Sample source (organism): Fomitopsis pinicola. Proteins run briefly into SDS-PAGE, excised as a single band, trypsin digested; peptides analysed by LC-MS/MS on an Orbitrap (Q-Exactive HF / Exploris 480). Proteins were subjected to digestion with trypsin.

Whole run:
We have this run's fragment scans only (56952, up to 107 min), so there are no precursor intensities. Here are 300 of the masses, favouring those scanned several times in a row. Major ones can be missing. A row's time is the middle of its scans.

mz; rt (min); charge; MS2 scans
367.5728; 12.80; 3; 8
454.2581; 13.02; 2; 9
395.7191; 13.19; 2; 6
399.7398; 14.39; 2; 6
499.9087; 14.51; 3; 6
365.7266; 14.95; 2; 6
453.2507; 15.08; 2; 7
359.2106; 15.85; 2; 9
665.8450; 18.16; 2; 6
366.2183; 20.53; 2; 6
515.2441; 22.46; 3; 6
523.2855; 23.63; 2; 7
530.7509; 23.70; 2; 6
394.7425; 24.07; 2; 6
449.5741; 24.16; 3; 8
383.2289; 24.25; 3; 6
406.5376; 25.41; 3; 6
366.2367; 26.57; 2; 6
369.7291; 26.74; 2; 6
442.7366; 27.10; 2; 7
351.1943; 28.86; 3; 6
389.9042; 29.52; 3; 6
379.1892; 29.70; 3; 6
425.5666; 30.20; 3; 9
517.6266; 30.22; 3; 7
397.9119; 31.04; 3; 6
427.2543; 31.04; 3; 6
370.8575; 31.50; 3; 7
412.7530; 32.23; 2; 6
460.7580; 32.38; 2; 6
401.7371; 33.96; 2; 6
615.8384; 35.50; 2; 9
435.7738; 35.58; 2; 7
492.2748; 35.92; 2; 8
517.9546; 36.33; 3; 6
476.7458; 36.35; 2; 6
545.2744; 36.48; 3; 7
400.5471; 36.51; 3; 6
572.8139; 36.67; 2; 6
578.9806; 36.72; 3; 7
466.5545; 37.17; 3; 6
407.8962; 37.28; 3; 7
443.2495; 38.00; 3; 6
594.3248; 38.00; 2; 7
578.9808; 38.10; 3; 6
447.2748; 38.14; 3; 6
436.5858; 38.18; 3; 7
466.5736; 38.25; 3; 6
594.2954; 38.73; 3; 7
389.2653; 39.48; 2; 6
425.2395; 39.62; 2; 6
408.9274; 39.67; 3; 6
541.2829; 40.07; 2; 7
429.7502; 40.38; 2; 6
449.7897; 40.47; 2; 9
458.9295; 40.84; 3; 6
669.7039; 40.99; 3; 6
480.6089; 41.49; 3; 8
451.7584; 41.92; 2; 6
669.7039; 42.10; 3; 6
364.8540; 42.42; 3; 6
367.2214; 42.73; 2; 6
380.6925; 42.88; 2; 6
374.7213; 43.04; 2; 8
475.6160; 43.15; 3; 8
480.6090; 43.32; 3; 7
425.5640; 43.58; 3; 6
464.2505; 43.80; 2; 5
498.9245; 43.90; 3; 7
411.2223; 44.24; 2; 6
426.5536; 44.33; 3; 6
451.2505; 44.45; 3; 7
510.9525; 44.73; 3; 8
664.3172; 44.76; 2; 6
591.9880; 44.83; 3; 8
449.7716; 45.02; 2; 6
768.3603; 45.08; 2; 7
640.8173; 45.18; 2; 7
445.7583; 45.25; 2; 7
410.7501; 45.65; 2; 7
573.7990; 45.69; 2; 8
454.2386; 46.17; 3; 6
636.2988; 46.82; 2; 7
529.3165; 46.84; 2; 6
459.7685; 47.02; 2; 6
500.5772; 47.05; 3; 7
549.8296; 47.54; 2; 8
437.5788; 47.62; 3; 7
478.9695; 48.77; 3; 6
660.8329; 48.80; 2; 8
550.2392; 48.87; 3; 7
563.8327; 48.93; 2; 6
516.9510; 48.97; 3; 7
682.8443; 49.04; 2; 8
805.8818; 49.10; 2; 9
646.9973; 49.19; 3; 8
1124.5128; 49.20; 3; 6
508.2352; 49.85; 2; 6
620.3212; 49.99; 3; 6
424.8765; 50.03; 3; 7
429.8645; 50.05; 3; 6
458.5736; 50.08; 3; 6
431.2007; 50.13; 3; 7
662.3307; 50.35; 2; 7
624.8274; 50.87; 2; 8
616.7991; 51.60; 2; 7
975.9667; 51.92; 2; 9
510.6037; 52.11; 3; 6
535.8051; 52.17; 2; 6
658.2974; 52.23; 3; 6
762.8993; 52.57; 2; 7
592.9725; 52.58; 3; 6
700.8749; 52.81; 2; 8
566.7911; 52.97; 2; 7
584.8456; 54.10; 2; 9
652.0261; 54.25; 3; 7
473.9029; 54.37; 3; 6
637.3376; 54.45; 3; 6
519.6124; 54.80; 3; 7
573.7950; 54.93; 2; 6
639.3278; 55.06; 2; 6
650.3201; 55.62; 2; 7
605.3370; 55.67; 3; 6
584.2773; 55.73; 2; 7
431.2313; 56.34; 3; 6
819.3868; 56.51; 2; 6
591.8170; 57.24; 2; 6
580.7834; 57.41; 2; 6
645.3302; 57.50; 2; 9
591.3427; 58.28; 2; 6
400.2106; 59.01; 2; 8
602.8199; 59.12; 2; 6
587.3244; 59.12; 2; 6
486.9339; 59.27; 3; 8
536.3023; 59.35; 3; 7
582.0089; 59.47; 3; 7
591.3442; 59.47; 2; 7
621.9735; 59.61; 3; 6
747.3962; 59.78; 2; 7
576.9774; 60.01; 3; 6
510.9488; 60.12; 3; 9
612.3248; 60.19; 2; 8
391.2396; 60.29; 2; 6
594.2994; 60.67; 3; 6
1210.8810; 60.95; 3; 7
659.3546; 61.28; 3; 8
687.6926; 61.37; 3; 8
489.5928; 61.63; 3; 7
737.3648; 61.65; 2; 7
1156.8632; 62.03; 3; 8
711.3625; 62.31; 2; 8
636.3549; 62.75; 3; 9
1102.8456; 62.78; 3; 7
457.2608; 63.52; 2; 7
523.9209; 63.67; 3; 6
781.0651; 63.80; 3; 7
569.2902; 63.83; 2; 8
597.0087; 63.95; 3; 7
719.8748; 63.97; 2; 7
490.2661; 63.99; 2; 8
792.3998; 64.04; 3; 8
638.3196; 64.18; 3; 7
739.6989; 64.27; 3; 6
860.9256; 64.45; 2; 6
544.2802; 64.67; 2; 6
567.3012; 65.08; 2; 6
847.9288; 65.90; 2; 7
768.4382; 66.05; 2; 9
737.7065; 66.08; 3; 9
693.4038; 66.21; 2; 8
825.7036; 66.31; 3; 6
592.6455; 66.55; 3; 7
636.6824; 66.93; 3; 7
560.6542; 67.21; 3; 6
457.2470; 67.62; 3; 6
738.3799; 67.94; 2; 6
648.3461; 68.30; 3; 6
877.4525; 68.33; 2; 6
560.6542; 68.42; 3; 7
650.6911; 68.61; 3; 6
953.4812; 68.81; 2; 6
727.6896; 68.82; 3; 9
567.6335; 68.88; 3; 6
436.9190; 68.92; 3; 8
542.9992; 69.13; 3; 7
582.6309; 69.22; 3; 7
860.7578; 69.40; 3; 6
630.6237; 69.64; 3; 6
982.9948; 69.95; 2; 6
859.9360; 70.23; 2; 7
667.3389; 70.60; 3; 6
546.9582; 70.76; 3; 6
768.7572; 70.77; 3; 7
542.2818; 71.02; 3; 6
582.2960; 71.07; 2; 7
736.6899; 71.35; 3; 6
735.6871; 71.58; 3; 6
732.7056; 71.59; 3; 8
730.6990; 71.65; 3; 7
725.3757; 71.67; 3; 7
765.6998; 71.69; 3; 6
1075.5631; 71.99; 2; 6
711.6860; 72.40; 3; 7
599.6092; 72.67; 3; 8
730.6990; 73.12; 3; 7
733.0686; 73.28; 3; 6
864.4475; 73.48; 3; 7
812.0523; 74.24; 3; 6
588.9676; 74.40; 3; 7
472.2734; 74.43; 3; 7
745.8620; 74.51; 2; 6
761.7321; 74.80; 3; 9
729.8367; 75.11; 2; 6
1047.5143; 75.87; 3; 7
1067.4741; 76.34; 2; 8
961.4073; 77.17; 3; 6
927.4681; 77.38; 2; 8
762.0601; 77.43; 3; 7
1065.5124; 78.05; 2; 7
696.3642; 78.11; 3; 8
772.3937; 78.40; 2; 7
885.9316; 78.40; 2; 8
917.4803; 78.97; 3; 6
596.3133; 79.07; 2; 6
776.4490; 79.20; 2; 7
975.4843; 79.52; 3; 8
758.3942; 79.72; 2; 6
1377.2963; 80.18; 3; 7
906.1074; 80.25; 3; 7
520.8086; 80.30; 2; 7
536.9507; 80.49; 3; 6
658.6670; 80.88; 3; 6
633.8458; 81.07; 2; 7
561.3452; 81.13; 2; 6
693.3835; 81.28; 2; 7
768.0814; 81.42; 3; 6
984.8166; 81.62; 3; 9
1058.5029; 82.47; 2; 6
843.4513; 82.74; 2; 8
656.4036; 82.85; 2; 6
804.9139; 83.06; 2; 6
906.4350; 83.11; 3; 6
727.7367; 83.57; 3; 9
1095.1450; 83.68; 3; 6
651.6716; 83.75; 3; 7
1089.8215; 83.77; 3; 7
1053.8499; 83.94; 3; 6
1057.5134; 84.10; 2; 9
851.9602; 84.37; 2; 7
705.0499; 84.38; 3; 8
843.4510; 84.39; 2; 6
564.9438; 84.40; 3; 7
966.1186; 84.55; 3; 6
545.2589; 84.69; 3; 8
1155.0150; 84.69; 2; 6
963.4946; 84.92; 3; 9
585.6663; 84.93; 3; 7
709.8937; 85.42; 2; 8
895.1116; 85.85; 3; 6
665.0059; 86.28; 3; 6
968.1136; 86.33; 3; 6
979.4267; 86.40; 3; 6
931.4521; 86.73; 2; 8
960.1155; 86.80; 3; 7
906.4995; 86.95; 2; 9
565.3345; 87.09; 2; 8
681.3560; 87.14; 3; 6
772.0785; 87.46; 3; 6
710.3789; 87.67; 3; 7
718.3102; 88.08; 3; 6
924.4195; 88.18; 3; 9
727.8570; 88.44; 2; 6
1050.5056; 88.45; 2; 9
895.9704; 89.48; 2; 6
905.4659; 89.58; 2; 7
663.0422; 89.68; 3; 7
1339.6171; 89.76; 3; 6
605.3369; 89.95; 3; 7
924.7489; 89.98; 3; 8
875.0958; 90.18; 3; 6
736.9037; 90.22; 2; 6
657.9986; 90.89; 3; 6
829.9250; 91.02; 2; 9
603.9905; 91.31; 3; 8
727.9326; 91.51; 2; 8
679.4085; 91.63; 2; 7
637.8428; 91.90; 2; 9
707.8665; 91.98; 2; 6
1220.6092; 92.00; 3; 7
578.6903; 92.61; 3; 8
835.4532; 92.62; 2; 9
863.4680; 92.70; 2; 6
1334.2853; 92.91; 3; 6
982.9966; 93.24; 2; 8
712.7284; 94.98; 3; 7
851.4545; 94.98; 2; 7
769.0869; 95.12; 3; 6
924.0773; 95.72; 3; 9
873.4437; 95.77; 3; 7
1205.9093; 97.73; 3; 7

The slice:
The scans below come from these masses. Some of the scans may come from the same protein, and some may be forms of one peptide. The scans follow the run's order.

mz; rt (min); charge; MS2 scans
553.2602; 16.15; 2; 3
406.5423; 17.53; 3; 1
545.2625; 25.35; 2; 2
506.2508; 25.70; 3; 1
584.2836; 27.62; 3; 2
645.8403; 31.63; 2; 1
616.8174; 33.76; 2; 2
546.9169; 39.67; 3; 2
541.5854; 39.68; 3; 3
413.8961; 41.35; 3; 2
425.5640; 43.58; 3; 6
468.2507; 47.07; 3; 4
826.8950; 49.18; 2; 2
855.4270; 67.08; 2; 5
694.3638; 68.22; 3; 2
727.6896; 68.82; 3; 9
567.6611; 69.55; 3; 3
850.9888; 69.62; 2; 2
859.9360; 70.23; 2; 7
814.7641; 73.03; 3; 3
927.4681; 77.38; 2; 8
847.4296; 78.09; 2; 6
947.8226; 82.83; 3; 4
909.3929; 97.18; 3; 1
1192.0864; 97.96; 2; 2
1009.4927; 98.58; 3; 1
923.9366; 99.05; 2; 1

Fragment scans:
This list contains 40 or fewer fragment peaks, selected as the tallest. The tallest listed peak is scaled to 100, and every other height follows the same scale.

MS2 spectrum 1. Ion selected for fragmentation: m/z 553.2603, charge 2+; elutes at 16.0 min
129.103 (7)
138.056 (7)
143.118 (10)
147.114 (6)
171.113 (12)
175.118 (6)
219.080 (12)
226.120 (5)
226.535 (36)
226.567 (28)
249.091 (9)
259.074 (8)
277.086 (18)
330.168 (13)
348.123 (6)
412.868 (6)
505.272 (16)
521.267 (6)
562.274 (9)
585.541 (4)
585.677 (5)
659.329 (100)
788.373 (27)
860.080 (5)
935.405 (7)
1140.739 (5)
Proposed sequence: VAM[Oxidation]EPGAVC[Carbamidomethyl]R
Assignment confidence: 0.99
Competing matches: n/a
Protein: Enoyl reductase (ER) domain-containing protein (FOMPIDRAFT_1022297, S8FR83, Fomitopsis schrenkii)
Explained peaks:
175.118: y1
562.274: y5
659.329: y6
330.168: y6++
788.373: y7
935.405: y8
171.113: b2
143.118: a2
219.080: int. AM[Oxidation]
226.120: int. PGA
249.091: int. M[Oxidation]E-CO
259.074: int. M[Oxidation]E-H2O
277.086: int. M[Oxidation]E
348.123: int. AM[Oxidation]E

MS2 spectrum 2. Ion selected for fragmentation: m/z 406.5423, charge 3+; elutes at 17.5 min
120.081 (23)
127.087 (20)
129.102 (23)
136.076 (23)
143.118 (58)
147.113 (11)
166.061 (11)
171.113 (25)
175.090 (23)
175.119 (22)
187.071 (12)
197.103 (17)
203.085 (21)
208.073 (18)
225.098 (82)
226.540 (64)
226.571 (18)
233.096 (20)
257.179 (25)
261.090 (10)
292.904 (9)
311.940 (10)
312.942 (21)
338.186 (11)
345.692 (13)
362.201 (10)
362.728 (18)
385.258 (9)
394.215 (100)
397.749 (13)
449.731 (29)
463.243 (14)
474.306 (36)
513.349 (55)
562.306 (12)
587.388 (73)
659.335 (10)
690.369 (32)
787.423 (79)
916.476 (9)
Proposed sequence: VAMEPGAVC[Carbamidomethyl]RK
Assignment confidence: 0.99
Competing matches: n/a
Protein: Enoyl reductase (ER) domain-containing protein (FOMPIDRAFT_1022297, S8FR83, Fomitopsis schrenkii)
Explained peaks:
147.113: y1
463.243: y3
562.306: y4
690.369: y6
345.692: y6++
787.423: y7
394.215: y7++
916.476: y8
171.113: b2
129.102: y1-H2O
449.731: y8-H2O++
143.118: a2

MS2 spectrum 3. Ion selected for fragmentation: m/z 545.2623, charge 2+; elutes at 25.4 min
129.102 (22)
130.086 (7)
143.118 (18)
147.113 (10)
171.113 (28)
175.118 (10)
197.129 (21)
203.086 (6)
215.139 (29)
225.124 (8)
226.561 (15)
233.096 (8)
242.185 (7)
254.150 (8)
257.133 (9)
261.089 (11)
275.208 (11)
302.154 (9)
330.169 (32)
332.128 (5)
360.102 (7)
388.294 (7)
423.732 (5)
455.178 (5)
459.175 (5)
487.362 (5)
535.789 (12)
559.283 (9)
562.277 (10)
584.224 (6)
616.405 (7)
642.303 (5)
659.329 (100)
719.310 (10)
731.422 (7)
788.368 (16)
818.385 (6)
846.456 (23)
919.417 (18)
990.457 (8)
Compared with scan 1, the neutral mass is about 16.00 Da lighter. Shared peaks include that scan's b2, y1, y5, y6, y6++ and y7. Shifted by that mass: that scan's y8 to 919.417.
Proposed sequence: VAMEPGAVC[Carbamidomethyl]R
Assignment confidence: 0.99
Competing matches: n/a
Protein: Enoyl reductase (ER) domain-containing protein (FOMPIDRAFT_1022297, S8FR83, Fomitopsis schrenkii)
Explained peaks:
175.118: y1
562.277: y5
659.329: y6
330.169: y6++
788.368: y7
919.417: y8
990.457: y9
171.113: b2
302.154: b3
642.303: y6-NH3
143.118: a2
203.086: int. AM
233.096: int. ME-CO
261.089: int. ME
332.128: int. AME

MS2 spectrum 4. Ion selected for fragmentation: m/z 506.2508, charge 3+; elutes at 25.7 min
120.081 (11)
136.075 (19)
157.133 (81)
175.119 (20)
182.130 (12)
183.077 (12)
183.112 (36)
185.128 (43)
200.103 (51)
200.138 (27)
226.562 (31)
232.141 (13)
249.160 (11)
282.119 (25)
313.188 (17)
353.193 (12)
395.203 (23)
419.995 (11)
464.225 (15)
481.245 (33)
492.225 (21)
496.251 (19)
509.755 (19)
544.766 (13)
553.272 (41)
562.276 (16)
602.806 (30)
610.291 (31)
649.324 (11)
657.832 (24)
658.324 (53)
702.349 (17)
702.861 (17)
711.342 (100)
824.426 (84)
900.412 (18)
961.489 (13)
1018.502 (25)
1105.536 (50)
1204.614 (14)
Proposed sequence: VGDRVAMEPGAVC[Carbamidomethyl]R
Assignment confidence: 0.60
Competing matches: other 0.40
Protein: Enoyl reductase (ER) domain-containing protein (FOMPIDRAFT_1022297, S8FR83, Fomitopsis schrenkii), if the peptide is right
Explained peaks:
175.119: y1
562.276: y5
Probable second peptide in the scan: LAQVSGHLTNTYGR/3 at m/z 506.27, with b2 185.128, y2 232.141, b3 313.188, y3 395.203, y4 496.251, y5 610.291, y6 711.342, y7 824.426, y8 961.489, y9 1018.502, y10 1105.536, y11 1204.614

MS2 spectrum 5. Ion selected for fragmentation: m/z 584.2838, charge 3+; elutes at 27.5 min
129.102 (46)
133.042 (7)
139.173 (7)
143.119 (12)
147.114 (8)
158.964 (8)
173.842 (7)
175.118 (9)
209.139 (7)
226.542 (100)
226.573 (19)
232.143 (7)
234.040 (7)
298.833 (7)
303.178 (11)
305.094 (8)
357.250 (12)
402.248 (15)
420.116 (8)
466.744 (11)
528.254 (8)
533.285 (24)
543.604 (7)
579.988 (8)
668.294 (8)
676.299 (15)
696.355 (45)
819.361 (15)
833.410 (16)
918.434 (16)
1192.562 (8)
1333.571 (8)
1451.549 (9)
Proposed sequence: KTGIC[Carbamidomethyl]GSDVHYMVAGR
Assignment confidence: 0.99
Competing matches: n/a
Protein: Enoyl reductase (ER) domain-containing protein (FOMPIDRAFT_1022297, S8FR83, Fomitopsis schrenkii)
Explained peaks:
175.118: y1
232.143: y2
303.178: y3
402.248: y4
533.285: y5
696.355: y6
833.410: y7
466.744: y8++
676.299: y12++
819.361: b8
918.434: b9
528.254: b10++
1333.571: y12-H2O
305.094: int. C[Carbamidomethyl]GS
420.116: int. C[Carbamidomethyl]GSD
133.042: imm(C(cam))

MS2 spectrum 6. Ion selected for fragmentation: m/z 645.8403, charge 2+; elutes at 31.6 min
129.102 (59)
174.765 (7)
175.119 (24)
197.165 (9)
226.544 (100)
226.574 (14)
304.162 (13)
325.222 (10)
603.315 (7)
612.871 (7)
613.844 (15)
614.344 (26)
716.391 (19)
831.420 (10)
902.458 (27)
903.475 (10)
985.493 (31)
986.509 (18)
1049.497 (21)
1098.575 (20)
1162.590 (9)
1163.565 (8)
Proposed sequence: KLM[Oxidation]ADLGIEER
Assignment confidence: 0.99
Competing matches: n/a
Protein: Enoyl reductase (ER) domain-containing protein (FOMPIDRAFT_1022297, S8FR83, Fomitopsis schrenkii)
Explained peaks:
175.119: y1
304.162: y2
603.315: y5
716.391: y6
831.420: y7
902.458: y8
1049.497: y9
1162.590: y10
985.493: y9-CH4SO
1098.575: y10-CH4SO
325.222: b3-CH4SO
613.844: precursor-CH4SO++

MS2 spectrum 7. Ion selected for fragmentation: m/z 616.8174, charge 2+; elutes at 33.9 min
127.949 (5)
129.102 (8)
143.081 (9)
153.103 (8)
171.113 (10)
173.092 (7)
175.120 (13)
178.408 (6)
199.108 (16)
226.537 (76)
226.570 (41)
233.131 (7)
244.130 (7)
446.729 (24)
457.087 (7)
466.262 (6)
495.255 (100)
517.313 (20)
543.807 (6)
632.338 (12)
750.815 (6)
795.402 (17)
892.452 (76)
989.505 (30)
Proposed sequence: AATPPYDGTLAR
Assignment confidence: 0.99
Competing matches: n/a
Protein: Enoyl reductase (ER) domain-containing protein (FOMPIDRAFT_1022297, S8FR83, Fomitopsis schrenkii)
Explained peaks:
175.120: y1
517.313: y5
632.338: y6
795.402: y7
892.452: y8
446.729: y8++
989.505: y9
495.255: y9++
143.081: b2
244.130: b3
171.113: int. TP-CO
173.092: int. AT
199.108: int. TP

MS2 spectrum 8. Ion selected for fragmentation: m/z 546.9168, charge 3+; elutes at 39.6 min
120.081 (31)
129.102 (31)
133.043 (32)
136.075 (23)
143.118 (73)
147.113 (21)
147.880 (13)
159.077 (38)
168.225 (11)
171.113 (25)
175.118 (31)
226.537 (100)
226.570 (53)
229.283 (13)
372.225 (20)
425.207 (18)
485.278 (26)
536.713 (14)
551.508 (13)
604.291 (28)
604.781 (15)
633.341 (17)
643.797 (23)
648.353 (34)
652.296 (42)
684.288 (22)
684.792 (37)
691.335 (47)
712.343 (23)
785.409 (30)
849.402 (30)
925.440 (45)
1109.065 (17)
Proposed sequence: TGIC[Carbamidomethyl]GSDVHYM[Oxidation]VAGR
Assignment confidence: 0.90
Competing matches: n/a
Protein: Enoyl reductase (ER) domain-containing protein (FOMPIDRAFT_1022297, S8FR83, Fomitopsis schrenkii)
Explained peaks:
175.118: y1
712.343: y6
849.402: y7
425.207: y7++
604.291: y11++
684.288: y12++
159.077: b2
785.409: y7-CH4SO
652.296: y12-CH4SO++
133.043: imm(C(cam))
136.075: imm(Y)

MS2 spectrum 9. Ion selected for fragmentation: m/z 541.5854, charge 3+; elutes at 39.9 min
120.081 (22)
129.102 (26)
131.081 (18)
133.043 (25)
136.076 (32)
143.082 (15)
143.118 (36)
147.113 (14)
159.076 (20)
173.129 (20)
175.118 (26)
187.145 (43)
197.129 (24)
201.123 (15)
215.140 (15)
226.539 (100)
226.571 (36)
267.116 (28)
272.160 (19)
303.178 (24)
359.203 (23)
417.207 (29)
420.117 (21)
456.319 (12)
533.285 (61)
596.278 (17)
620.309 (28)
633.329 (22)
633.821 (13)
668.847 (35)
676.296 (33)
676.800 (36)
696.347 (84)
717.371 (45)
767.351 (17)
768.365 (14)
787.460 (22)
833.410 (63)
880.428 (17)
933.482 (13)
Compared with scan 8, this peptide measures about 15.99 Da lighter. Shared peaks include scan 8's b2 and y1. Shifted by that mass, divided by the ion's charge: that scan's y6 to 696.347, y7 to 833.410, y7++ to 417.207, y12++ to 676.296.
Proposed sequence: TGIC[Carbamidomethyl]GSDVHYMVAGR
Assignment confidence: 0.99
Competing matches: n/a
Protein: Enoyl reductase (ER) domain-containing protein (FOMPIDRAFT_1022297, S8FR83, Fomitopsis schrenkii)
Explained peaks:
175.118: y1
303.178: y3
533.285: y5
696.347: y6
833.410: y7
417.207: y7++
596.278: y11++
676.296: y12++
159.076: b2
272.160: b3
131.081: a2
420.117: int. C[Carbamidomethyl]GSD
133.043: imm(C(cam))
136.076: imm(Y)
676.800: y12++ M+1

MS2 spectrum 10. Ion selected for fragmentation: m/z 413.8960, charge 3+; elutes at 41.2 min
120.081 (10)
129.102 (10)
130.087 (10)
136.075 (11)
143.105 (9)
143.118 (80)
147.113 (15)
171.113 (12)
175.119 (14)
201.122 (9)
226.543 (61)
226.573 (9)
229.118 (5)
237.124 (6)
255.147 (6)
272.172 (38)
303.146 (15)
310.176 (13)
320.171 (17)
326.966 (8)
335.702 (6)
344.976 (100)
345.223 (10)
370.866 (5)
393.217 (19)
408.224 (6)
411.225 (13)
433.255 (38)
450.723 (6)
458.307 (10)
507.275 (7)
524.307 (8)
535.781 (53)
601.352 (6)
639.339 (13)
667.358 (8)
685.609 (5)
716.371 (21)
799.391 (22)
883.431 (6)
Proposed sequence: YRIPADITYK
Assignment confidence: 0.99
Competing matches: n/a
Protein: Enoyl reductase (ER) domain-containing protein (FOMPIDRAFT_1022297, S8FR83, Fomitopsis schrenkii)
Explained peaks:
147.113: y1
310.176: y2
411.225: y3
524.307: y4
639.339: y5
320.171: b2
433.255: b3
601.352: b5
716.371: b6
129.102: y1-H2O
130.087: y1-NH3
393.217: y3-H2O
507.275: y4-NH3
303.146: b2-NH3
408.224: precursor-NH3+++
136.075: imm(Y)

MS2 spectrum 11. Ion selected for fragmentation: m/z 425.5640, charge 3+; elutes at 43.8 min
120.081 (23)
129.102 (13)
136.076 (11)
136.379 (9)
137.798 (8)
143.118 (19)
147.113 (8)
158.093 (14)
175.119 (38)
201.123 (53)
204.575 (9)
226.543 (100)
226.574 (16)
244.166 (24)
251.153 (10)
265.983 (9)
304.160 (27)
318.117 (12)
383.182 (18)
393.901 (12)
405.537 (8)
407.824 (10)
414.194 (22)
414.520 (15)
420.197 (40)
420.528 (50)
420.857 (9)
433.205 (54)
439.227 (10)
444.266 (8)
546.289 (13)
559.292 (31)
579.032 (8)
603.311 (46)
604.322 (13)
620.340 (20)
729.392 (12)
Against scan 6, this peptide measures about 16.00 Da lighter. The peaks in common include that scan's y1, y2 and y5.
Proposed sequence: KLMADLGIEER
Assignment confidence: 0.99
Competing matches: n/a
Protein: Enoyl reductase (ER) domain-containing protein (FOMPIDRAFT_1022297, S8FR83, Fomitopsis schrenkii)
Explained peaks:
175.119: y1
304.160: y2
433.205: y3
546.289: y4
603.311: y5
444.266: b4
559.292: b5
729.392: b7
158.093: y1-NH3

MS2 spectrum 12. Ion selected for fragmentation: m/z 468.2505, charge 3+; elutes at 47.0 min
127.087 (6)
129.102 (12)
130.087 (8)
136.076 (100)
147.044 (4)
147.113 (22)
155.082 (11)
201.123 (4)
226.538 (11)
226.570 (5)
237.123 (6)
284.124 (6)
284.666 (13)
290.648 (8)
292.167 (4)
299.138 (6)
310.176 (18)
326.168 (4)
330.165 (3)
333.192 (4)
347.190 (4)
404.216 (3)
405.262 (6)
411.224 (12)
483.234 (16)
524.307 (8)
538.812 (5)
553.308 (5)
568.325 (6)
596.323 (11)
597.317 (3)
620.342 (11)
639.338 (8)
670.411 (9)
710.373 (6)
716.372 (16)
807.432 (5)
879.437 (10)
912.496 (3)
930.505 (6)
Against scan 10, the neutral mass is about 163.06 Da heavier. The peaks in common include scan 10's y1, y2, y3, y4 and y5. Moved by the same mass: scan 10's b2 to 483.234 (b3 here), b3 to 596.323 (b4 here), b6 to 879.437 (b7 here).
Proposed sequence: YYRIPADITYK
Assignment confidence: 0.99
Competing matches: n/a
Protein: Enoyl reductase (ER) domain-containing protein (FOMPIDRAFT_1022297, S8FR83, Fomitopsis schrenkii)
Explained peaks:
147.113: y1
310.176: y2
411.224: y3
524.307: y4
639.338: y5
710.373: y6
807.432: y7
404.216: y7++
538.812: y9++
620.342: y10++
483.234: b3
596.323: b4
347.190: b5++
879.437: b7
129.102: y1-H2O
130.087: y1-NH3
292.167: y2-H2O
299.138: a2
568.325: a4
284.124: int. PAD
330.165: int. DIT
136.076: imm(Y)

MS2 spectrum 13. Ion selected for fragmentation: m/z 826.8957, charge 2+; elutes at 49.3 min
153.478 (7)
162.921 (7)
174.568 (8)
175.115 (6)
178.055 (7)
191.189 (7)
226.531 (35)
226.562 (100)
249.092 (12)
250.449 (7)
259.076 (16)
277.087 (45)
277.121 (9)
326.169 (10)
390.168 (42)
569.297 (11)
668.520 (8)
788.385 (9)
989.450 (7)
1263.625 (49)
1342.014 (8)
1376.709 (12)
Proposed sequence: M[Oxidation]ELPATDALYEQQK
Assignment confidence: 0.60
Competing matches: other 0.40
Protein: Beta-xylanase (FOMPIDRAFT_150545, S8EDU8, Fomitopsis schrenkii), if the peptide is right
Explained peaks:
1263.625: y11
1376.709: y12
277.087: b2
390.168: b3
259.076: b2-H2O
326.169: b3-CH4SO
249.092: a2
569.297: int. PATDAL

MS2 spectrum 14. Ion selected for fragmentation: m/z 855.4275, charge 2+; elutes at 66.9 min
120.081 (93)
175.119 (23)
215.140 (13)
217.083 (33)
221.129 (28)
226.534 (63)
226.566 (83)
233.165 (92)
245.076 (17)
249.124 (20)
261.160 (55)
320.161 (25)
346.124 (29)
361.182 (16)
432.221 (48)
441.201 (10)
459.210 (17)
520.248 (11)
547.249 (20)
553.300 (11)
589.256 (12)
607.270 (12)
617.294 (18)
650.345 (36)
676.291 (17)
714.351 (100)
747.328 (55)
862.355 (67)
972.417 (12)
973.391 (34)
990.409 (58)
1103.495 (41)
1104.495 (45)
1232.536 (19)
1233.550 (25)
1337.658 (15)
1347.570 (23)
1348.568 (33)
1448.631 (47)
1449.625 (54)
Proposed sequence: TFAATDIYLPPPM[Oxidation]EK
Assignment confidence: 0.90
Competing matches: n/a
Protein: Enoyl reductase (ER) domain-containing protein (FOMPIDRAFT_1022297, S8FR83, Fomitopsis schrenkii)
Explained peaks:
520.248: y4
617.294: y5
714.351: y6
249.124: b2
320.161: b3
607.270: b6
553.300: y5-CH4SO
589.256: b6-H2O
221.129: a2
120.081: imm(F)
Probable second peptide in the scan: FLTDELQDAEDAGER/2 at m/z 854.89, with y1 175.119, b2 261.160, y3 361.182, y4 432.221, y5 547.249, y6 676.291, y7 747.328, y8 862.355, y9 990.409, y10 1103.495, y11 1232.536, y12 1347.570

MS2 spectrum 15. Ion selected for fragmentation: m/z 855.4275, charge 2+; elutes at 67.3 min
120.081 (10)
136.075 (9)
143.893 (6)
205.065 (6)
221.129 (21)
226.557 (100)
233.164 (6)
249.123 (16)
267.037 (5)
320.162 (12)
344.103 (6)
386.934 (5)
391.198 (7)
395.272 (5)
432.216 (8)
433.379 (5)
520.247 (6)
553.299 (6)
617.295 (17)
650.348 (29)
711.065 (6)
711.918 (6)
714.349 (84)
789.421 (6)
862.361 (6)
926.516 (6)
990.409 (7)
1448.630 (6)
Same precursor as scan 14 and at about the same time. Shared peaks include scan 14's b2, b3, y4, y5 and y6.
Proposed sequence: TFAATDIYLPPPM[Oxidation]EK
Assignment confidence: 0.90
Competing matches: n/a
Protein: Enoyl reductase (ER) domain-containing protein (FOMPIDRAFT_1022297, S8FR83, Fomitopsis schrenkii)
Explained peaks:
520.247: y4
617.295: y5
714.349: y6
249.123: b2
320.162: b3
391.198: b4
553.299: y5-CH4SO
650.348: y6-CH4SO
221.129: a2
120.081: imm(F)
136.075: imm(Y)

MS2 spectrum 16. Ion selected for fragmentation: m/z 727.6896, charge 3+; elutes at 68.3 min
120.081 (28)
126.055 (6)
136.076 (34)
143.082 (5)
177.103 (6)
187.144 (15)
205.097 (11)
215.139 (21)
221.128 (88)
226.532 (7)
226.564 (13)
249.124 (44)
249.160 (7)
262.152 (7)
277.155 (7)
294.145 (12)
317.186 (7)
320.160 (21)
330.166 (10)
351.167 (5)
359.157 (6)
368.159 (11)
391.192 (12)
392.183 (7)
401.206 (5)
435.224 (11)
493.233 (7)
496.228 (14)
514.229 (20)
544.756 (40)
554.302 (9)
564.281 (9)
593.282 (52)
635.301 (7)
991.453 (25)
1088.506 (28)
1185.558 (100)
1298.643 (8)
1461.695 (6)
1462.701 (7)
Relative to scan 14, the neutral mass is about 471.21 Da heavier. The peaks in common include scan 14's b2 and b3. Moved by the same mass: scan 14's y4 to 991.453 (y8 here), y5 to 1088.506 (y9 here), y6 to 1185.558 (y10 here).
Proposed sequence: TFAATDIYLPPPMEKDESR
Assignment confidence: 0.99
Competing matches: n/a
Protein: Enoyl reductase (ER) domain-containing protein (FOMPIDRAFT_1022297, S8FR83, Fomitopsis schrenkii)
Explained peaks:
262.152: y2
991.453: y8
496.228: y8++
1088.506: y9
544.756: y9++
1185.558: y10
593.282: y10++
1298.643: y11
1461.695: y12
249.124: b2
320.160: b3
221.128: a2
143.082: int. AA
249.160: int. IY-CO
277.155: int. IY
330.166: int. TDI
359.157: int. AATD
392.183: int. DIY
401.206: int. ATDI
493.233: int. TDIY
120.081: imm(F)
136.076: imm(Y)
1462.701: y12 M+1

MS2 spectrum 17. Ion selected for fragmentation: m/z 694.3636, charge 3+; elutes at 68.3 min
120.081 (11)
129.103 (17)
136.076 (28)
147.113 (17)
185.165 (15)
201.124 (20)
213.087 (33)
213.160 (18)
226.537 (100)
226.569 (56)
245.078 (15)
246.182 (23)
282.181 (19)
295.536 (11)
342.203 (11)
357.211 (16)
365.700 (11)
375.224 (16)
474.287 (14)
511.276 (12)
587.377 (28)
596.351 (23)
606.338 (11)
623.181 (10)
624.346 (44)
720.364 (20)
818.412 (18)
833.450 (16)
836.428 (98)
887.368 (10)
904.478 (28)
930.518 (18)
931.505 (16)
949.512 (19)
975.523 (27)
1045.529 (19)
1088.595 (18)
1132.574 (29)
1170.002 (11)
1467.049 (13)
Proposed sequence: EQRPIPDISDDEVLVEVK
Assignment confidence: 0.99
Competing matches: n/a
Protein: Enoyl reductase (ER) domain-containing protein (FOMPIDRAFT_1022297, S8FR83, Fomitopsis schrenkii)
Explained peaks:
147.113: y1
246.182: y2
375.224: y3
474.287: y4
587.377: y5
930.518: y8
1045.529: y9
1132.574: y10
624.346: b5
836.428: b7
949.512: b8
129.103: y1-H2O
357.211: y3-H2O
720.364: y13-H2O++
606.338: b5-H2O
818.412: b7-H2O
931.505: b8-H2O
596.351: a5
185.165: int. VL-CO
201.124: int. IS
213.087: int. PD
213.160: int. VL
245.078: int. DE
342.203: int. EVL

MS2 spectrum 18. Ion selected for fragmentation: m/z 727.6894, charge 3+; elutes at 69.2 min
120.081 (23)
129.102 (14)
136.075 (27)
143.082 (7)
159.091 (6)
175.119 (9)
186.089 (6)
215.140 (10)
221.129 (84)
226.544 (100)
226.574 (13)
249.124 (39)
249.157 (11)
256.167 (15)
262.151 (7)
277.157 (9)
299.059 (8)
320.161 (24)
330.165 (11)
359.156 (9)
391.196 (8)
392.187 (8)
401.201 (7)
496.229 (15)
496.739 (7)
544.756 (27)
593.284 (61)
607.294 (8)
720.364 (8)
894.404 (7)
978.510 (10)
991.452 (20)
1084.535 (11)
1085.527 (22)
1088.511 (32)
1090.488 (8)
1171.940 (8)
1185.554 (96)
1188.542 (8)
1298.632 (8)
The same precursor as scan 16. Recurring here: that scan's y2, y8, y8++, y9, y9++, y10, y10++ and y11.
Proposed sequence: TFAATDIYLPPPMEKDESR
Assignment confidence: 0.99
Competing matches: n/a
Protein: Enoyl reductase (ER) domain-containing protein (FOMPIDRAFT_1022297, S8FR83, Fomitopsis schrenkii)
Explained peaks:
175.119: y1
262.151: y2
894.404: y7
991.452: y8
496.229: y8++
1088.511: y9
544.756: y9++
1185.554: y10
593.284: y10++
1298.632: y11
249.124: b2
320.161: b3
391.196: b4
720.364: b7
221.129: a2
143.082: int. AA
277.157: int. IY
330.165: int. TDI
359.156: int. AATD
401.201: int. ATDI
120.081: imm(F)
136.075: imm(Y)

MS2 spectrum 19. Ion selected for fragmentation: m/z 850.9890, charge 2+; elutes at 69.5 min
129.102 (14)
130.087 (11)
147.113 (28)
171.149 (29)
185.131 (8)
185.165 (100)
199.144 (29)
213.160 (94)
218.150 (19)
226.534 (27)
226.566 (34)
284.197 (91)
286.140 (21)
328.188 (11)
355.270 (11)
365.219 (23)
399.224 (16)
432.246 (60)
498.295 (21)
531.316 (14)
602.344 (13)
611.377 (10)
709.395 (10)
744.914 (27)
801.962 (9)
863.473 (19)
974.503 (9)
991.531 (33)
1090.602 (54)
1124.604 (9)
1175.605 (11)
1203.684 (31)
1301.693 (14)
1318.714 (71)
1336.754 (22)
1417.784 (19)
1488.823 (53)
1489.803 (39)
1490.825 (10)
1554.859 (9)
Proposed sequence: VIAVDIVQNRLDFAK
Assignment confidence: 0.99
Competing matches: n/a
Protein: Enoyl reductase (ER) domain-containing protein (FOMPIDRAFT_1022297, S8FR83, Fomitopsis schrenkii)
Explained peaks:
147.113: y1
218.150: y2
365.219: y3
863.473: y7
432.246: y7++
991.531: y8
1090.602: y9
1203.684: y10
602.344: y10++
1318.714: y11
1417.784: y12
709.395: y12++
1488.823: y13
744.914: y13++
213.160: b2
284.197: b3
498.295: b5
611.377: b6
1336.754: b12
1554.859: b14
129.102: y1-H2O
130.087: y1-NH3
974.503: y8-NH3
1301.693: y11-NH3
185.165: a2
286.140: int. AVD
328.188: int. VDI
399.224: int. IAVD

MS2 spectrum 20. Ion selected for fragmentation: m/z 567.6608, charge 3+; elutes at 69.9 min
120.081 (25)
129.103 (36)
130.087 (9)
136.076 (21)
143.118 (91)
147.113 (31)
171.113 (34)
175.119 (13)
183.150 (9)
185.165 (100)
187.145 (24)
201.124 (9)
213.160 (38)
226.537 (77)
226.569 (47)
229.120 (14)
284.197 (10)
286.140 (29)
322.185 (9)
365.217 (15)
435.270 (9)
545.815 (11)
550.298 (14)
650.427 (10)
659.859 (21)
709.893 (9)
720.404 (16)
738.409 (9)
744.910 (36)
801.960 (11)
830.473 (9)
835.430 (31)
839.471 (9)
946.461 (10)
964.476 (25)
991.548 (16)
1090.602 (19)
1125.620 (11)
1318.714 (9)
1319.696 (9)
Same neutral mass as scan 19, at another charge and at about the same time. Recurring here: scan 19's b2, b3, y1, y3, y9, y11 and y13++.
Proposed sequence: VIAVDIVQNRLDFAK
Assignment confidence: 0.99
Competing matches: n/a
Protein: Enoyl reductase (ER) domain-containing protein (FOMPIDRAFT_1022297, S8FR83, Fomitopsis schrenkii)
Explained peaks:
147.113: y1
365.217: y3
1090.602: y9
1318.714: y11
659.859: y11++
744.910: y13++
213.160: b2
284.197: b3
129.103: y1-H2O
130.087: y1-NH3
201.124: y2-NH3
185.165: a2
286.140: int. AVD
120.081: imm(F)

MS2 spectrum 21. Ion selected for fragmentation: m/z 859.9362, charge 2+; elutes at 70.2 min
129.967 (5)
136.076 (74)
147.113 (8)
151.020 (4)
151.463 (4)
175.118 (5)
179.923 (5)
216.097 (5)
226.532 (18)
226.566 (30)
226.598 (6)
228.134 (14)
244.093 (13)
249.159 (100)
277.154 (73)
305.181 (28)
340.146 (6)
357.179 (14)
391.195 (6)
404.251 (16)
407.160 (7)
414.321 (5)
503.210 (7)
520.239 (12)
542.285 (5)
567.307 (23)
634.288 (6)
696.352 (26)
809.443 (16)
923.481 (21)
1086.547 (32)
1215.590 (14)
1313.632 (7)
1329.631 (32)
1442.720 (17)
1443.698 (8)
Proposed sequence: LYINEYNIEYVGTK
Assignment confidence: 0.99
Competing matches: n/a
Protein: Beta-xylanase (FOMPIDRAFT_150545, S8EDU8, Fomitopsis schrenkii)
Explained peaks:
147.113: y1
305.181: y3
404.251: y4
567.307: y5
696.352: y6
809.443: y7
923.481: y8
1086.547: y9
1215.590: y10
1329.631: y11
1442.720: y12
277.154: b2
249.159: a2
216.097: int. NE-CO
228.134: int. IN
244.093: int. NE
357.179: int. INE
391.195: int. YIN
520.239: int. YINE
136.076: imm(Y)

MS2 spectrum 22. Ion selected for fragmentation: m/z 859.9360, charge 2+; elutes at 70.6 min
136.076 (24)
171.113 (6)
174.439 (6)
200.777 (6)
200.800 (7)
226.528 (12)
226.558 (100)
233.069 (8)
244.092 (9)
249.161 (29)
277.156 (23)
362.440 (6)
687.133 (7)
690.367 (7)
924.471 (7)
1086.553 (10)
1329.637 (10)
Same precursor as scan 21 and at about the same time. Recurring here: that scan's b2, y9 and y11.
Proposed sequence: LYINEYNIEYVGTK
Assignment confidence: 0.60
Competing matches: other 0.40
Protein: Beta-xylanase (FOMPIDRAFT_150545, S8EDU8, Fomitopsis schrenkii), if the peptide is right
Explained peaks:
1086.553: y9
1329.637: y11
277.156: b2
249.161: a2
136.076: imm(Y)

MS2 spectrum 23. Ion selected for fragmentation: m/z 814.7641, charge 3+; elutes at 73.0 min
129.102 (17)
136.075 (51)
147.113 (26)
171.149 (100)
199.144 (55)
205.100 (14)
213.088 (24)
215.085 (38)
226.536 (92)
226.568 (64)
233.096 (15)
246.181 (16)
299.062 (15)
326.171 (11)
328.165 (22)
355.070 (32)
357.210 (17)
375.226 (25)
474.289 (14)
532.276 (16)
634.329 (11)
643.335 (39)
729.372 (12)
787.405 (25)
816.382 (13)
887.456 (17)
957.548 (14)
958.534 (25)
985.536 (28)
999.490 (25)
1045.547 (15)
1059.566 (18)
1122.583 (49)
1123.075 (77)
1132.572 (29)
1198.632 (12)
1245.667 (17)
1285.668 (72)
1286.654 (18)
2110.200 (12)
Compared with scan 17, this peptide measures about 361.20 Da heavier. Shared peaks include that scan's y1, y2, y3, y4, y9 and y10. Moved by the same mass: scan 17's b5 to 985.536 (b8 here).
Proposed sequence: VVYEQRPIPDISDDEVLVEVK
Assignment confidence: 0.90
Competing matches: n/a
Protein: Enoyl reductase (ER) domain-containing protein (FOMPIDRAFT_1022297, S8FR83, Fomitopsis schrenkii)
Explained peaks:
147.113: y1
246.181: y2
375.226: y3
474.289: y4
1045.547: y9
1132.572: y10
1245.667: y11
729.372: y13++
1122.583: y19++
199.144: b2
985.536: b8
129.102: y1-H2O
357.210: y3-H2O
171.149: a2
957.548: a8
326.171: int. IPD
136.075: imm(Y)
1123.075: y19++ M+1

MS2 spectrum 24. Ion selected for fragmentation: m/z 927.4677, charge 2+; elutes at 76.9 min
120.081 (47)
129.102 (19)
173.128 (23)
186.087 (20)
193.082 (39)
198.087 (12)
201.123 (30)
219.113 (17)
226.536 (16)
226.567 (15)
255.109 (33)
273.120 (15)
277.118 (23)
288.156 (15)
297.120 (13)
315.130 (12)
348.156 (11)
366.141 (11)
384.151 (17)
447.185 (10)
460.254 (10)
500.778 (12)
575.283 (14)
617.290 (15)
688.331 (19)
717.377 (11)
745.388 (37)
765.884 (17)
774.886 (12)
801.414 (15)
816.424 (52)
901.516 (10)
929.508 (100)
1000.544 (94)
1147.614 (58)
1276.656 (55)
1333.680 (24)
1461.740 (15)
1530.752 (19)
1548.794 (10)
Proposed sequence: KPAYDGIAIAFEGQSISS
Assignment confidence: 0.99
Competing matches: n/a
Protein: Beta-xylanase (FOMPIDRAFT_150545, S8EDU8, Fomitopsis schrenkii)
Explained peaks:
193.082: y2
460.254: b4
575.283: b5
745.388: b7
816.424: b8
929.508: b9
1000.544: b10
500.778: b10++
1147.614: b11
1276.656: b12
1333.680: b13
1461.740: b14
774.886: b15++
288.156: y3-H2O
1530.752: b15-H2O
765.884: b15-H2O++
901.516: a9
173.128: int. SI-CO
186.087: int. GQ
201.123: int. SI
219.113: int. AF
255.109: int. GQS-H2O
273.120: int. GQS
277.118: int. FE
297.120: int. EGQ-H2O
315.130: int. EGQ
348.156: int. AFE
447.185: int. PAYD
617.290: int. PAYDGI
120.081: imm(F)

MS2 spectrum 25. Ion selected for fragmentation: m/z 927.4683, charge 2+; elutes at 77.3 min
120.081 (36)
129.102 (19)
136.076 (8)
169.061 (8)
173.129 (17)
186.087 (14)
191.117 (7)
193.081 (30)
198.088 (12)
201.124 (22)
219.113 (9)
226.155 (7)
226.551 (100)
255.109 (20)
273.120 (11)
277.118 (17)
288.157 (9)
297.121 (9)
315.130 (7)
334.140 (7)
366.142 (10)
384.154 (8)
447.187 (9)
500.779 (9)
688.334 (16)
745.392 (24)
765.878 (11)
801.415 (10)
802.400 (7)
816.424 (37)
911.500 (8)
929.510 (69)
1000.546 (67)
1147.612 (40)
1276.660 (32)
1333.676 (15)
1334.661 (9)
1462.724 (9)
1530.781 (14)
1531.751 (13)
The same precursor as scan 24 and at about the same time. Recurring here: scan 24's b8, b9, b10, b10++, b11, b12, b13 and y2.
Proposed sequence: KPAYDGIAIAFEGQSISS
Assignment confidence: 0.99
Competing matches: n/a
Protein: Beta-xylanase (FOMPIDRAFT_150545, S8EDU8, Fomitopsis schrenkii)
Explained peaks:
193.081: y2
226.155: b2
745.392: b7
816.424: b8
929.510: b9
1000.546: b10
500.779: b10++
1147.612: b11
1276.660: b12
1333.676: b13
288.157: y3-H2O
911.500: b9-H2O
1531.751: b15-NH3
765.878: b15-H2O++
173.129: int. SI-CO
186.087: int. GQ
191.117: int. AF-CO
201.124: int. SI
219.113: int. AF
255.109: int. GQS-H2O
273.120: int. GQS
277.118: int. FE
297.121: int. EGQ-H2O
315.130: int. EGQ
334.140: int. FEG
447.187: int. PAYD
120.081: imm(F)
136.076: imm(Y)

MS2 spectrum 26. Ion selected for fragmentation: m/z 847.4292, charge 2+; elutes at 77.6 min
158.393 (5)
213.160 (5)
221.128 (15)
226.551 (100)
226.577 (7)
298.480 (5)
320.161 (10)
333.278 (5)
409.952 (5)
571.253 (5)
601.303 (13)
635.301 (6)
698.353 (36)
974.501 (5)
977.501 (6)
Relative to scan 14, this peptide measures about 16.00 Da lighter. The peaks in common include scan 14's b3. Shifted by that mass: scan 14's y5 to 601.303, y6 to 698.353.
Proposed sequence: TFAATDIYLPPPMEK
Assignment confidence: 0.90
Competing matches: n/a
Protein: Enoyl reductase (ER) domain-containing protein (FOMPIDRAFT_1022297, S8FR83, Fomitopsis schrenkii)
Explained peaks:
601.303: y5
698.353: y6
974.501: y8
320.161: b3
221.128: a2

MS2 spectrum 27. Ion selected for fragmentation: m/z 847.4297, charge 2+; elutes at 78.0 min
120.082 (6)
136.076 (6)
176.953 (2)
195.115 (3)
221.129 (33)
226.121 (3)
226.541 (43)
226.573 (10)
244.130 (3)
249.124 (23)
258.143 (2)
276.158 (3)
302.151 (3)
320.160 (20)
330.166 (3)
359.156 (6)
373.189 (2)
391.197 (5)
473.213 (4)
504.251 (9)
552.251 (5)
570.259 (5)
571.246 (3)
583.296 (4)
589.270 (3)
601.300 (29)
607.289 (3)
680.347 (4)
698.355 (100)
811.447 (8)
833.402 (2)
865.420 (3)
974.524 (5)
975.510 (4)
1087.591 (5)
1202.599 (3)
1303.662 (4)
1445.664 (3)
The same precursor as scan 26 and at about the same time. The peaks in common include scan 26's b3, y5 and y6.
Proposed sequence: TFAATDIYLPPPMEK
Assignment confidence: 0.99
Competing matches: n/a
Protein: Enoyl reductase (ER) domain-containing protein (FOMPIDRAFT_1022297, S8FR83, Fomitopsis schrenkii)
Explained peaks:
276.158: y2
504.251: y4
601.300: y5
698.355: y6
811.447: y7
1087.591: y9
1202.599: y10
1303.662: y11
249.124: b2
320.160: b3
391.197: b4
258.143: y2-H2O
583.296: y5-H2O
680.347: y6-H2O
302.151: b3-H2O
373.189: b4-H2O
589.270: b6-H2O
865.420: b8-H2O
221.129: a2
195.115: int. PP
226.121: int. AAT-H2O
244.130: int. AAT
330.166: int. TDI
359.156: int. AATD
552.251: int. PPPME
120.082: imm(F)
136.076: imm(Y)

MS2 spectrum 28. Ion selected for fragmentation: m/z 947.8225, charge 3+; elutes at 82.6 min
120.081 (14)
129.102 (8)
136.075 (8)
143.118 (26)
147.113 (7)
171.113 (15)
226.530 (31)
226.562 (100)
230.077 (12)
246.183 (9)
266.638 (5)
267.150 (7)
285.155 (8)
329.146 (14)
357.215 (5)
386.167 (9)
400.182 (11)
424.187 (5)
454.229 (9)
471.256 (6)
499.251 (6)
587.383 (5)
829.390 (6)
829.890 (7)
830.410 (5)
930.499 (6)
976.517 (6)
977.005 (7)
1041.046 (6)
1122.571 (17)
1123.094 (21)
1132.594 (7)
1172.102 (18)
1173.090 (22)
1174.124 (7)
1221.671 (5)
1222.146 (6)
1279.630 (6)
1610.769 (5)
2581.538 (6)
Against scan 23, the neutral mass is about 399.18 Da heavier. Shared peaks include that scan's y1, y2 and y19++.
Proposed sequence: GINDVVYEQRPIPDISDDEVLVEVK
Assignment confidence: 0.99
Competing matches: n/a
Protein: Enoyl reductase (ER) domain-containing protein (FOMPIDRAFT_1022297, S8FR83, Fomitopsis schrenkii)
Explained peaks:
147.113: y1
246.183: y2
587.383: y5
930.499: y8
976.517: y17++
1041.046: y18++
1122.571: y19++
1172.102: y20++
171.113: b2
285.155: b3
400.182: b4
499.251: b5
129.102: y1-H2O
357.215: y3-H2O
267.150: b3-H2O
143.118: a2
471.256: a5
329.146: int. NDV
136.075: imm(Y)

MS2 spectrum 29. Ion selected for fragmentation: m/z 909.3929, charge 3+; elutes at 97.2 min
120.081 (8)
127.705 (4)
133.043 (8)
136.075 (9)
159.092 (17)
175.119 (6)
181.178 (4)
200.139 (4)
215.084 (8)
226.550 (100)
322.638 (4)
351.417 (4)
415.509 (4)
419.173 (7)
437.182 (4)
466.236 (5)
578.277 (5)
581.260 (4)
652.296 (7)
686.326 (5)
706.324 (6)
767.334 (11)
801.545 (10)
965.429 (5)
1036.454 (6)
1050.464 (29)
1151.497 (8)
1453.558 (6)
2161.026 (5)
Proposed sequence: YSWIPSTFAGYGDAC[Carbamidomethyl]PWDADYQR
Assignment confidence: 0.90
Competing matches: n/a
Protein: Beta-xylanase (FOMPIDRAFT_150545, S8EDU8, Fomitopsis schrenkii)
Explained peaks:
175.119: y1
466.236: y3
581.260: y4
652.296: y5
767.334: y6
1050.464: y8
1453.558: y12
437.182: b3
419.173: b3-H2O
120.081: imm(F)
133.043: imm(C(cam))
136.075: imm(Y)
159.092: imm(W)

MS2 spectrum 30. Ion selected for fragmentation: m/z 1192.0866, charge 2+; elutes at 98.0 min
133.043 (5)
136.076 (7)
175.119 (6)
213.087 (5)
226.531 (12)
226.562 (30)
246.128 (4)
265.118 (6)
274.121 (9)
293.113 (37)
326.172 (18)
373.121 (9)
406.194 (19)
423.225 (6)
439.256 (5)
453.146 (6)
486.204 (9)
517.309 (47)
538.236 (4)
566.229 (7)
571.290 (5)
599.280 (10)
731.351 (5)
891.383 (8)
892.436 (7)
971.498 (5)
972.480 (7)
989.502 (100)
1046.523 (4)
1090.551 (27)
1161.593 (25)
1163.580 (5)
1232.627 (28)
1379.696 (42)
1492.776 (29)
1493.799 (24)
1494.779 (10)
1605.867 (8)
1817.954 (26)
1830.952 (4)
Compared with scan 7, this peptide measures about 1150.54 Da heavier. The peaks in common include that scan's y1, y5 and y9.
Proposed sequence: YELC[Carbamidomethyl]PDIIFAATPPYDGTLAR
Assignment confidence: 0.99
Competing matches: n/a
Protein: Enoyl reductase (ER) domain-containing protein (FOMPIDRAFT_1022297, S8FR83, Fomitopsis schrenkii)
Explained peaks:
175.119: y1
517.309: y5
989.502: y9
1090.551: y10
1161.593: y11
1232.627: y12
1379.696: y13
1492.776: y14
1605.867: y15
1817.954: y17
293.113: b2
406.194: b3
566.229: b4
891.383: b7
971.498: y9-H2O
972.480: y9-NH3
265.118: a2
538.236: a4
213.087: int. PD
246.128: int. LC[Carbamidomethyl]-CO
274.121: int. LC[Carbamidomethyl]
326.172: int. PDI
439.256: int. PDII
486.204: int. LC[Carbamidomethyl]PD
133.043: imm(C(cam))
136.076: imm(Y)

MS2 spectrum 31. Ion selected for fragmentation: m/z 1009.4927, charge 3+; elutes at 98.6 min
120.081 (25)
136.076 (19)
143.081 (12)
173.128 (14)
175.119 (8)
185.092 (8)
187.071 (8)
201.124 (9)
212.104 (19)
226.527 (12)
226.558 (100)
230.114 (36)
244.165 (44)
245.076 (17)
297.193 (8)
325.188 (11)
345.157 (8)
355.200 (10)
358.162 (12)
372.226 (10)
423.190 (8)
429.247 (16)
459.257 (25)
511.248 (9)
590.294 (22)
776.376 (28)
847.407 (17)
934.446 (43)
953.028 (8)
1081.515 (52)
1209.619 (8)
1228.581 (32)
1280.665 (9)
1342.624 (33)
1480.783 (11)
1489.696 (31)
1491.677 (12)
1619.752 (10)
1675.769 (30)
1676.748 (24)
Proposed sequence: EDIFYDTLGTDYISLALTTAHAADPNAK
Assignment confidence: 0.60
Competing matches: other 0.40
Protein: Beta-xylanase (FOMPIDRAFT_150545, S8EDU8, Fomitopsis schrenkii), if the peptide is right
Explained peaks:
429.247: y4
1209.619: y12
1280.665: y13
1480.783: y15
245.076: b2
358.162: b3
201.124: y2-NH3
120.081: imm(F)
136.076: imm(Y)

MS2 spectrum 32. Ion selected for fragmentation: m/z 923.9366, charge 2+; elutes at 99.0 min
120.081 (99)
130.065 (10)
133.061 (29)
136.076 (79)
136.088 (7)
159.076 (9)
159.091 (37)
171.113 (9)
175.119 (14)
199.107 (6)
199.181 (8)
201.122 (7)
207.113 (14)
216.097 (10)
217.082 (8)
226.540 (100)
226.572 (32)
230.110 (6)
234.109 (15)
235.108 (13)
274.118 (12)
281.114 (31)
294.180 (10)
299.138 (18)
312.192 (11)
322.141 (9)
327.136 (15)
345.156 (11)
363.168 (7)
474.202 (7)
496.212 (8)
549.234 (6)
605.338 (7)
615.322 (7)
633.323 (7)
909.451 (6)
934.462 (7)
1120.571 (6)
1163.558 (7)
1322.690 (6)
Proposed sequence: no confident match

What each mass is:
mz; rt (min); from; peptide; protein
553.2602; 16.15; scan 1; VAM[Oxidation]EPGAVC[Carbamidomethyl]R; Enoyl reductase (ER) domain-containing protein (S8FR83)
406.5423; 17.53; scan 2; VAMEPGAVC[Carbamidomethyl]RK; Enoyl reductase (ER) domain-containing protein (S8FR83)
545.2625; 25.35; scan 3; VAMEPGAVC[Carbamidomethyl]R; Enoyl reductase (ER) domain-containing protein (S8FR83)
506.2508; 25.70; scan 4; VGDRVAMEPGAVC[Carbamidomethyl]R (uncertain); Enoyl reductase (ER) domain-containing protein (S8FR83), if the peptide is right
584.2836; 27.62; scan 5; KTGIC[Carbamidomethyl]GSDVHYMVAGR; Enoyl reductase (ER) domain-containing protein (S8FR83)
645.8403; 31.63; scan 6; KLM[Oxidation]ADLGIEER; Enoyl reductase (ER) domain-containing protein (S8FR83)
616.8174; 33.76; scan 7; AATPPYDGTLAR; Enoyl reductase (ER) domain-containing protein (S8FR83)
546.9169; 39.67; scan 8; TGIC[Carbamidomethyl]GSDVHYM[Oxidation]VAGR; Enoyl reductase (ER) domain-containing protein (S8FR83)
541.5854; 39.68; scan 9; TGIC[Carbamidomethyl]GSDVHYMVAGR; Enoyl reductase (ER) domain-containing protein (S8FR83)
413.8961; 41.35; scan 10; YRIPADITYK; Enoyl reductase (ER) domain-containing protein (S8FR83)
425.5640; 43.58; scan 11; KLMADLGIEER; Enoyl reductase (ER) domain-containing protein (S8FR83)
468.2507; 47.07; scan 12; YYRIPADITYK; Enoyl reductase (ER) domain-containing protein (S8FR83)
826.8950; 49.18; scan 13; M[Oxidation]ELPATDALYEQQK (uncertain); Beta-xylanase (S8EDU8), if the peptide is right
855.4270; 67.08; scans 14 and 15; TFAATDIYLPPPM[Oxidation]EK; Enoyl reductase (ER) domain-containing protein (S8FR83)
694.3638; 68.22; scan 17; EQRPIPDISDDEVLVEVK; Enoyl reductase (ER) domain-containing protein (S8FR83)
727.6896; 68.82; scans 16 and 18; TFAATDIYLPPPMEKDESR; Enoyl reductase (ER) domain-containing protein (S8FR83)
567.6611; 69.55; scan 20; VIAVDIVQNRLDFAK; Enoyl reductase (ER) domain-containing protein (S8FR83)
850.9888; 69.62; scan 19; VIAVDIVQNRLDFAK; Enoyl reductase (ER) domain-containing protein (S8FR83)
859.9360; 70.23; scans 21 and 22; LYINEYNIEYVGTK; Beta-xylanase (S8EDU8)
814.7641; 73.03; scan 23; VVYEQRPIPDISDDEVLVEVK; Enoyl reductase (ER) domain-containing protein (S8FR83)
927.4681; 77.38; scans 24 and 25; KPAYDGIAIAFEGQSISS; Beta-xylanase (S8EDU8)
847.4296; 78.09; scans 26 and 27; TFAATDIYLPPPMEK; Enoyl reductase (ER) domain-containing protein (S8FR83)
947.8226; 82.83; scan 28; GINDVVYEQRPIPDISDDEVLVEVK; Enoyl reductase (ER) domain-containing protein (S8FR83)
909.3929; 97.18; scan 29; YSWIPSTFAGYGDAC[Carbamidomethyl]PWDADYQR; Beta-xylanase (S8EDU8)
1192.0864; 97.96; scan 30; YELC[Carbamidomethyl]PDIIFAATPPYDGTLAR; Enoyl reductase (ER) domain-containing protein (S8FR83)
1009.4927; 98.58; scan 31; EDIFYDTLGTDYISLALTTAHAADPNAK (uncertain); Beta-xylanase (S8EDU8), if the peptide is right
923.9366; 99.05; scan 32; no label; -

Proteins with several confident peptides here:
- Scans 1, 2, 3, 5, 6, 7, 8, 9, 10, 11, 12, 14, 15, 16, 17, 18, 19, 20, 23, 26, 27, 28 and 30: 15 peptides of Enoyl reductase (ER) domain-containing protein (FOMPIDRAFT_1022297, S8FR83, Fomitopsis schrenkii). These scans cover residues 11-51, 87-97, 106-137, 196-229 and 239-249 of its 375 residues. Scan 4 may belong here too.
- Scans 21, 24, 25 and 29: 3 peptides of Beta-xylanase (FOMPIDRAFT_150545, S8EDU8, Fomitopsis schrenkii). These scans cover residues 211-224 and 324-364 of its 364 residues. Scans 13, 22 and 31 may belong here too.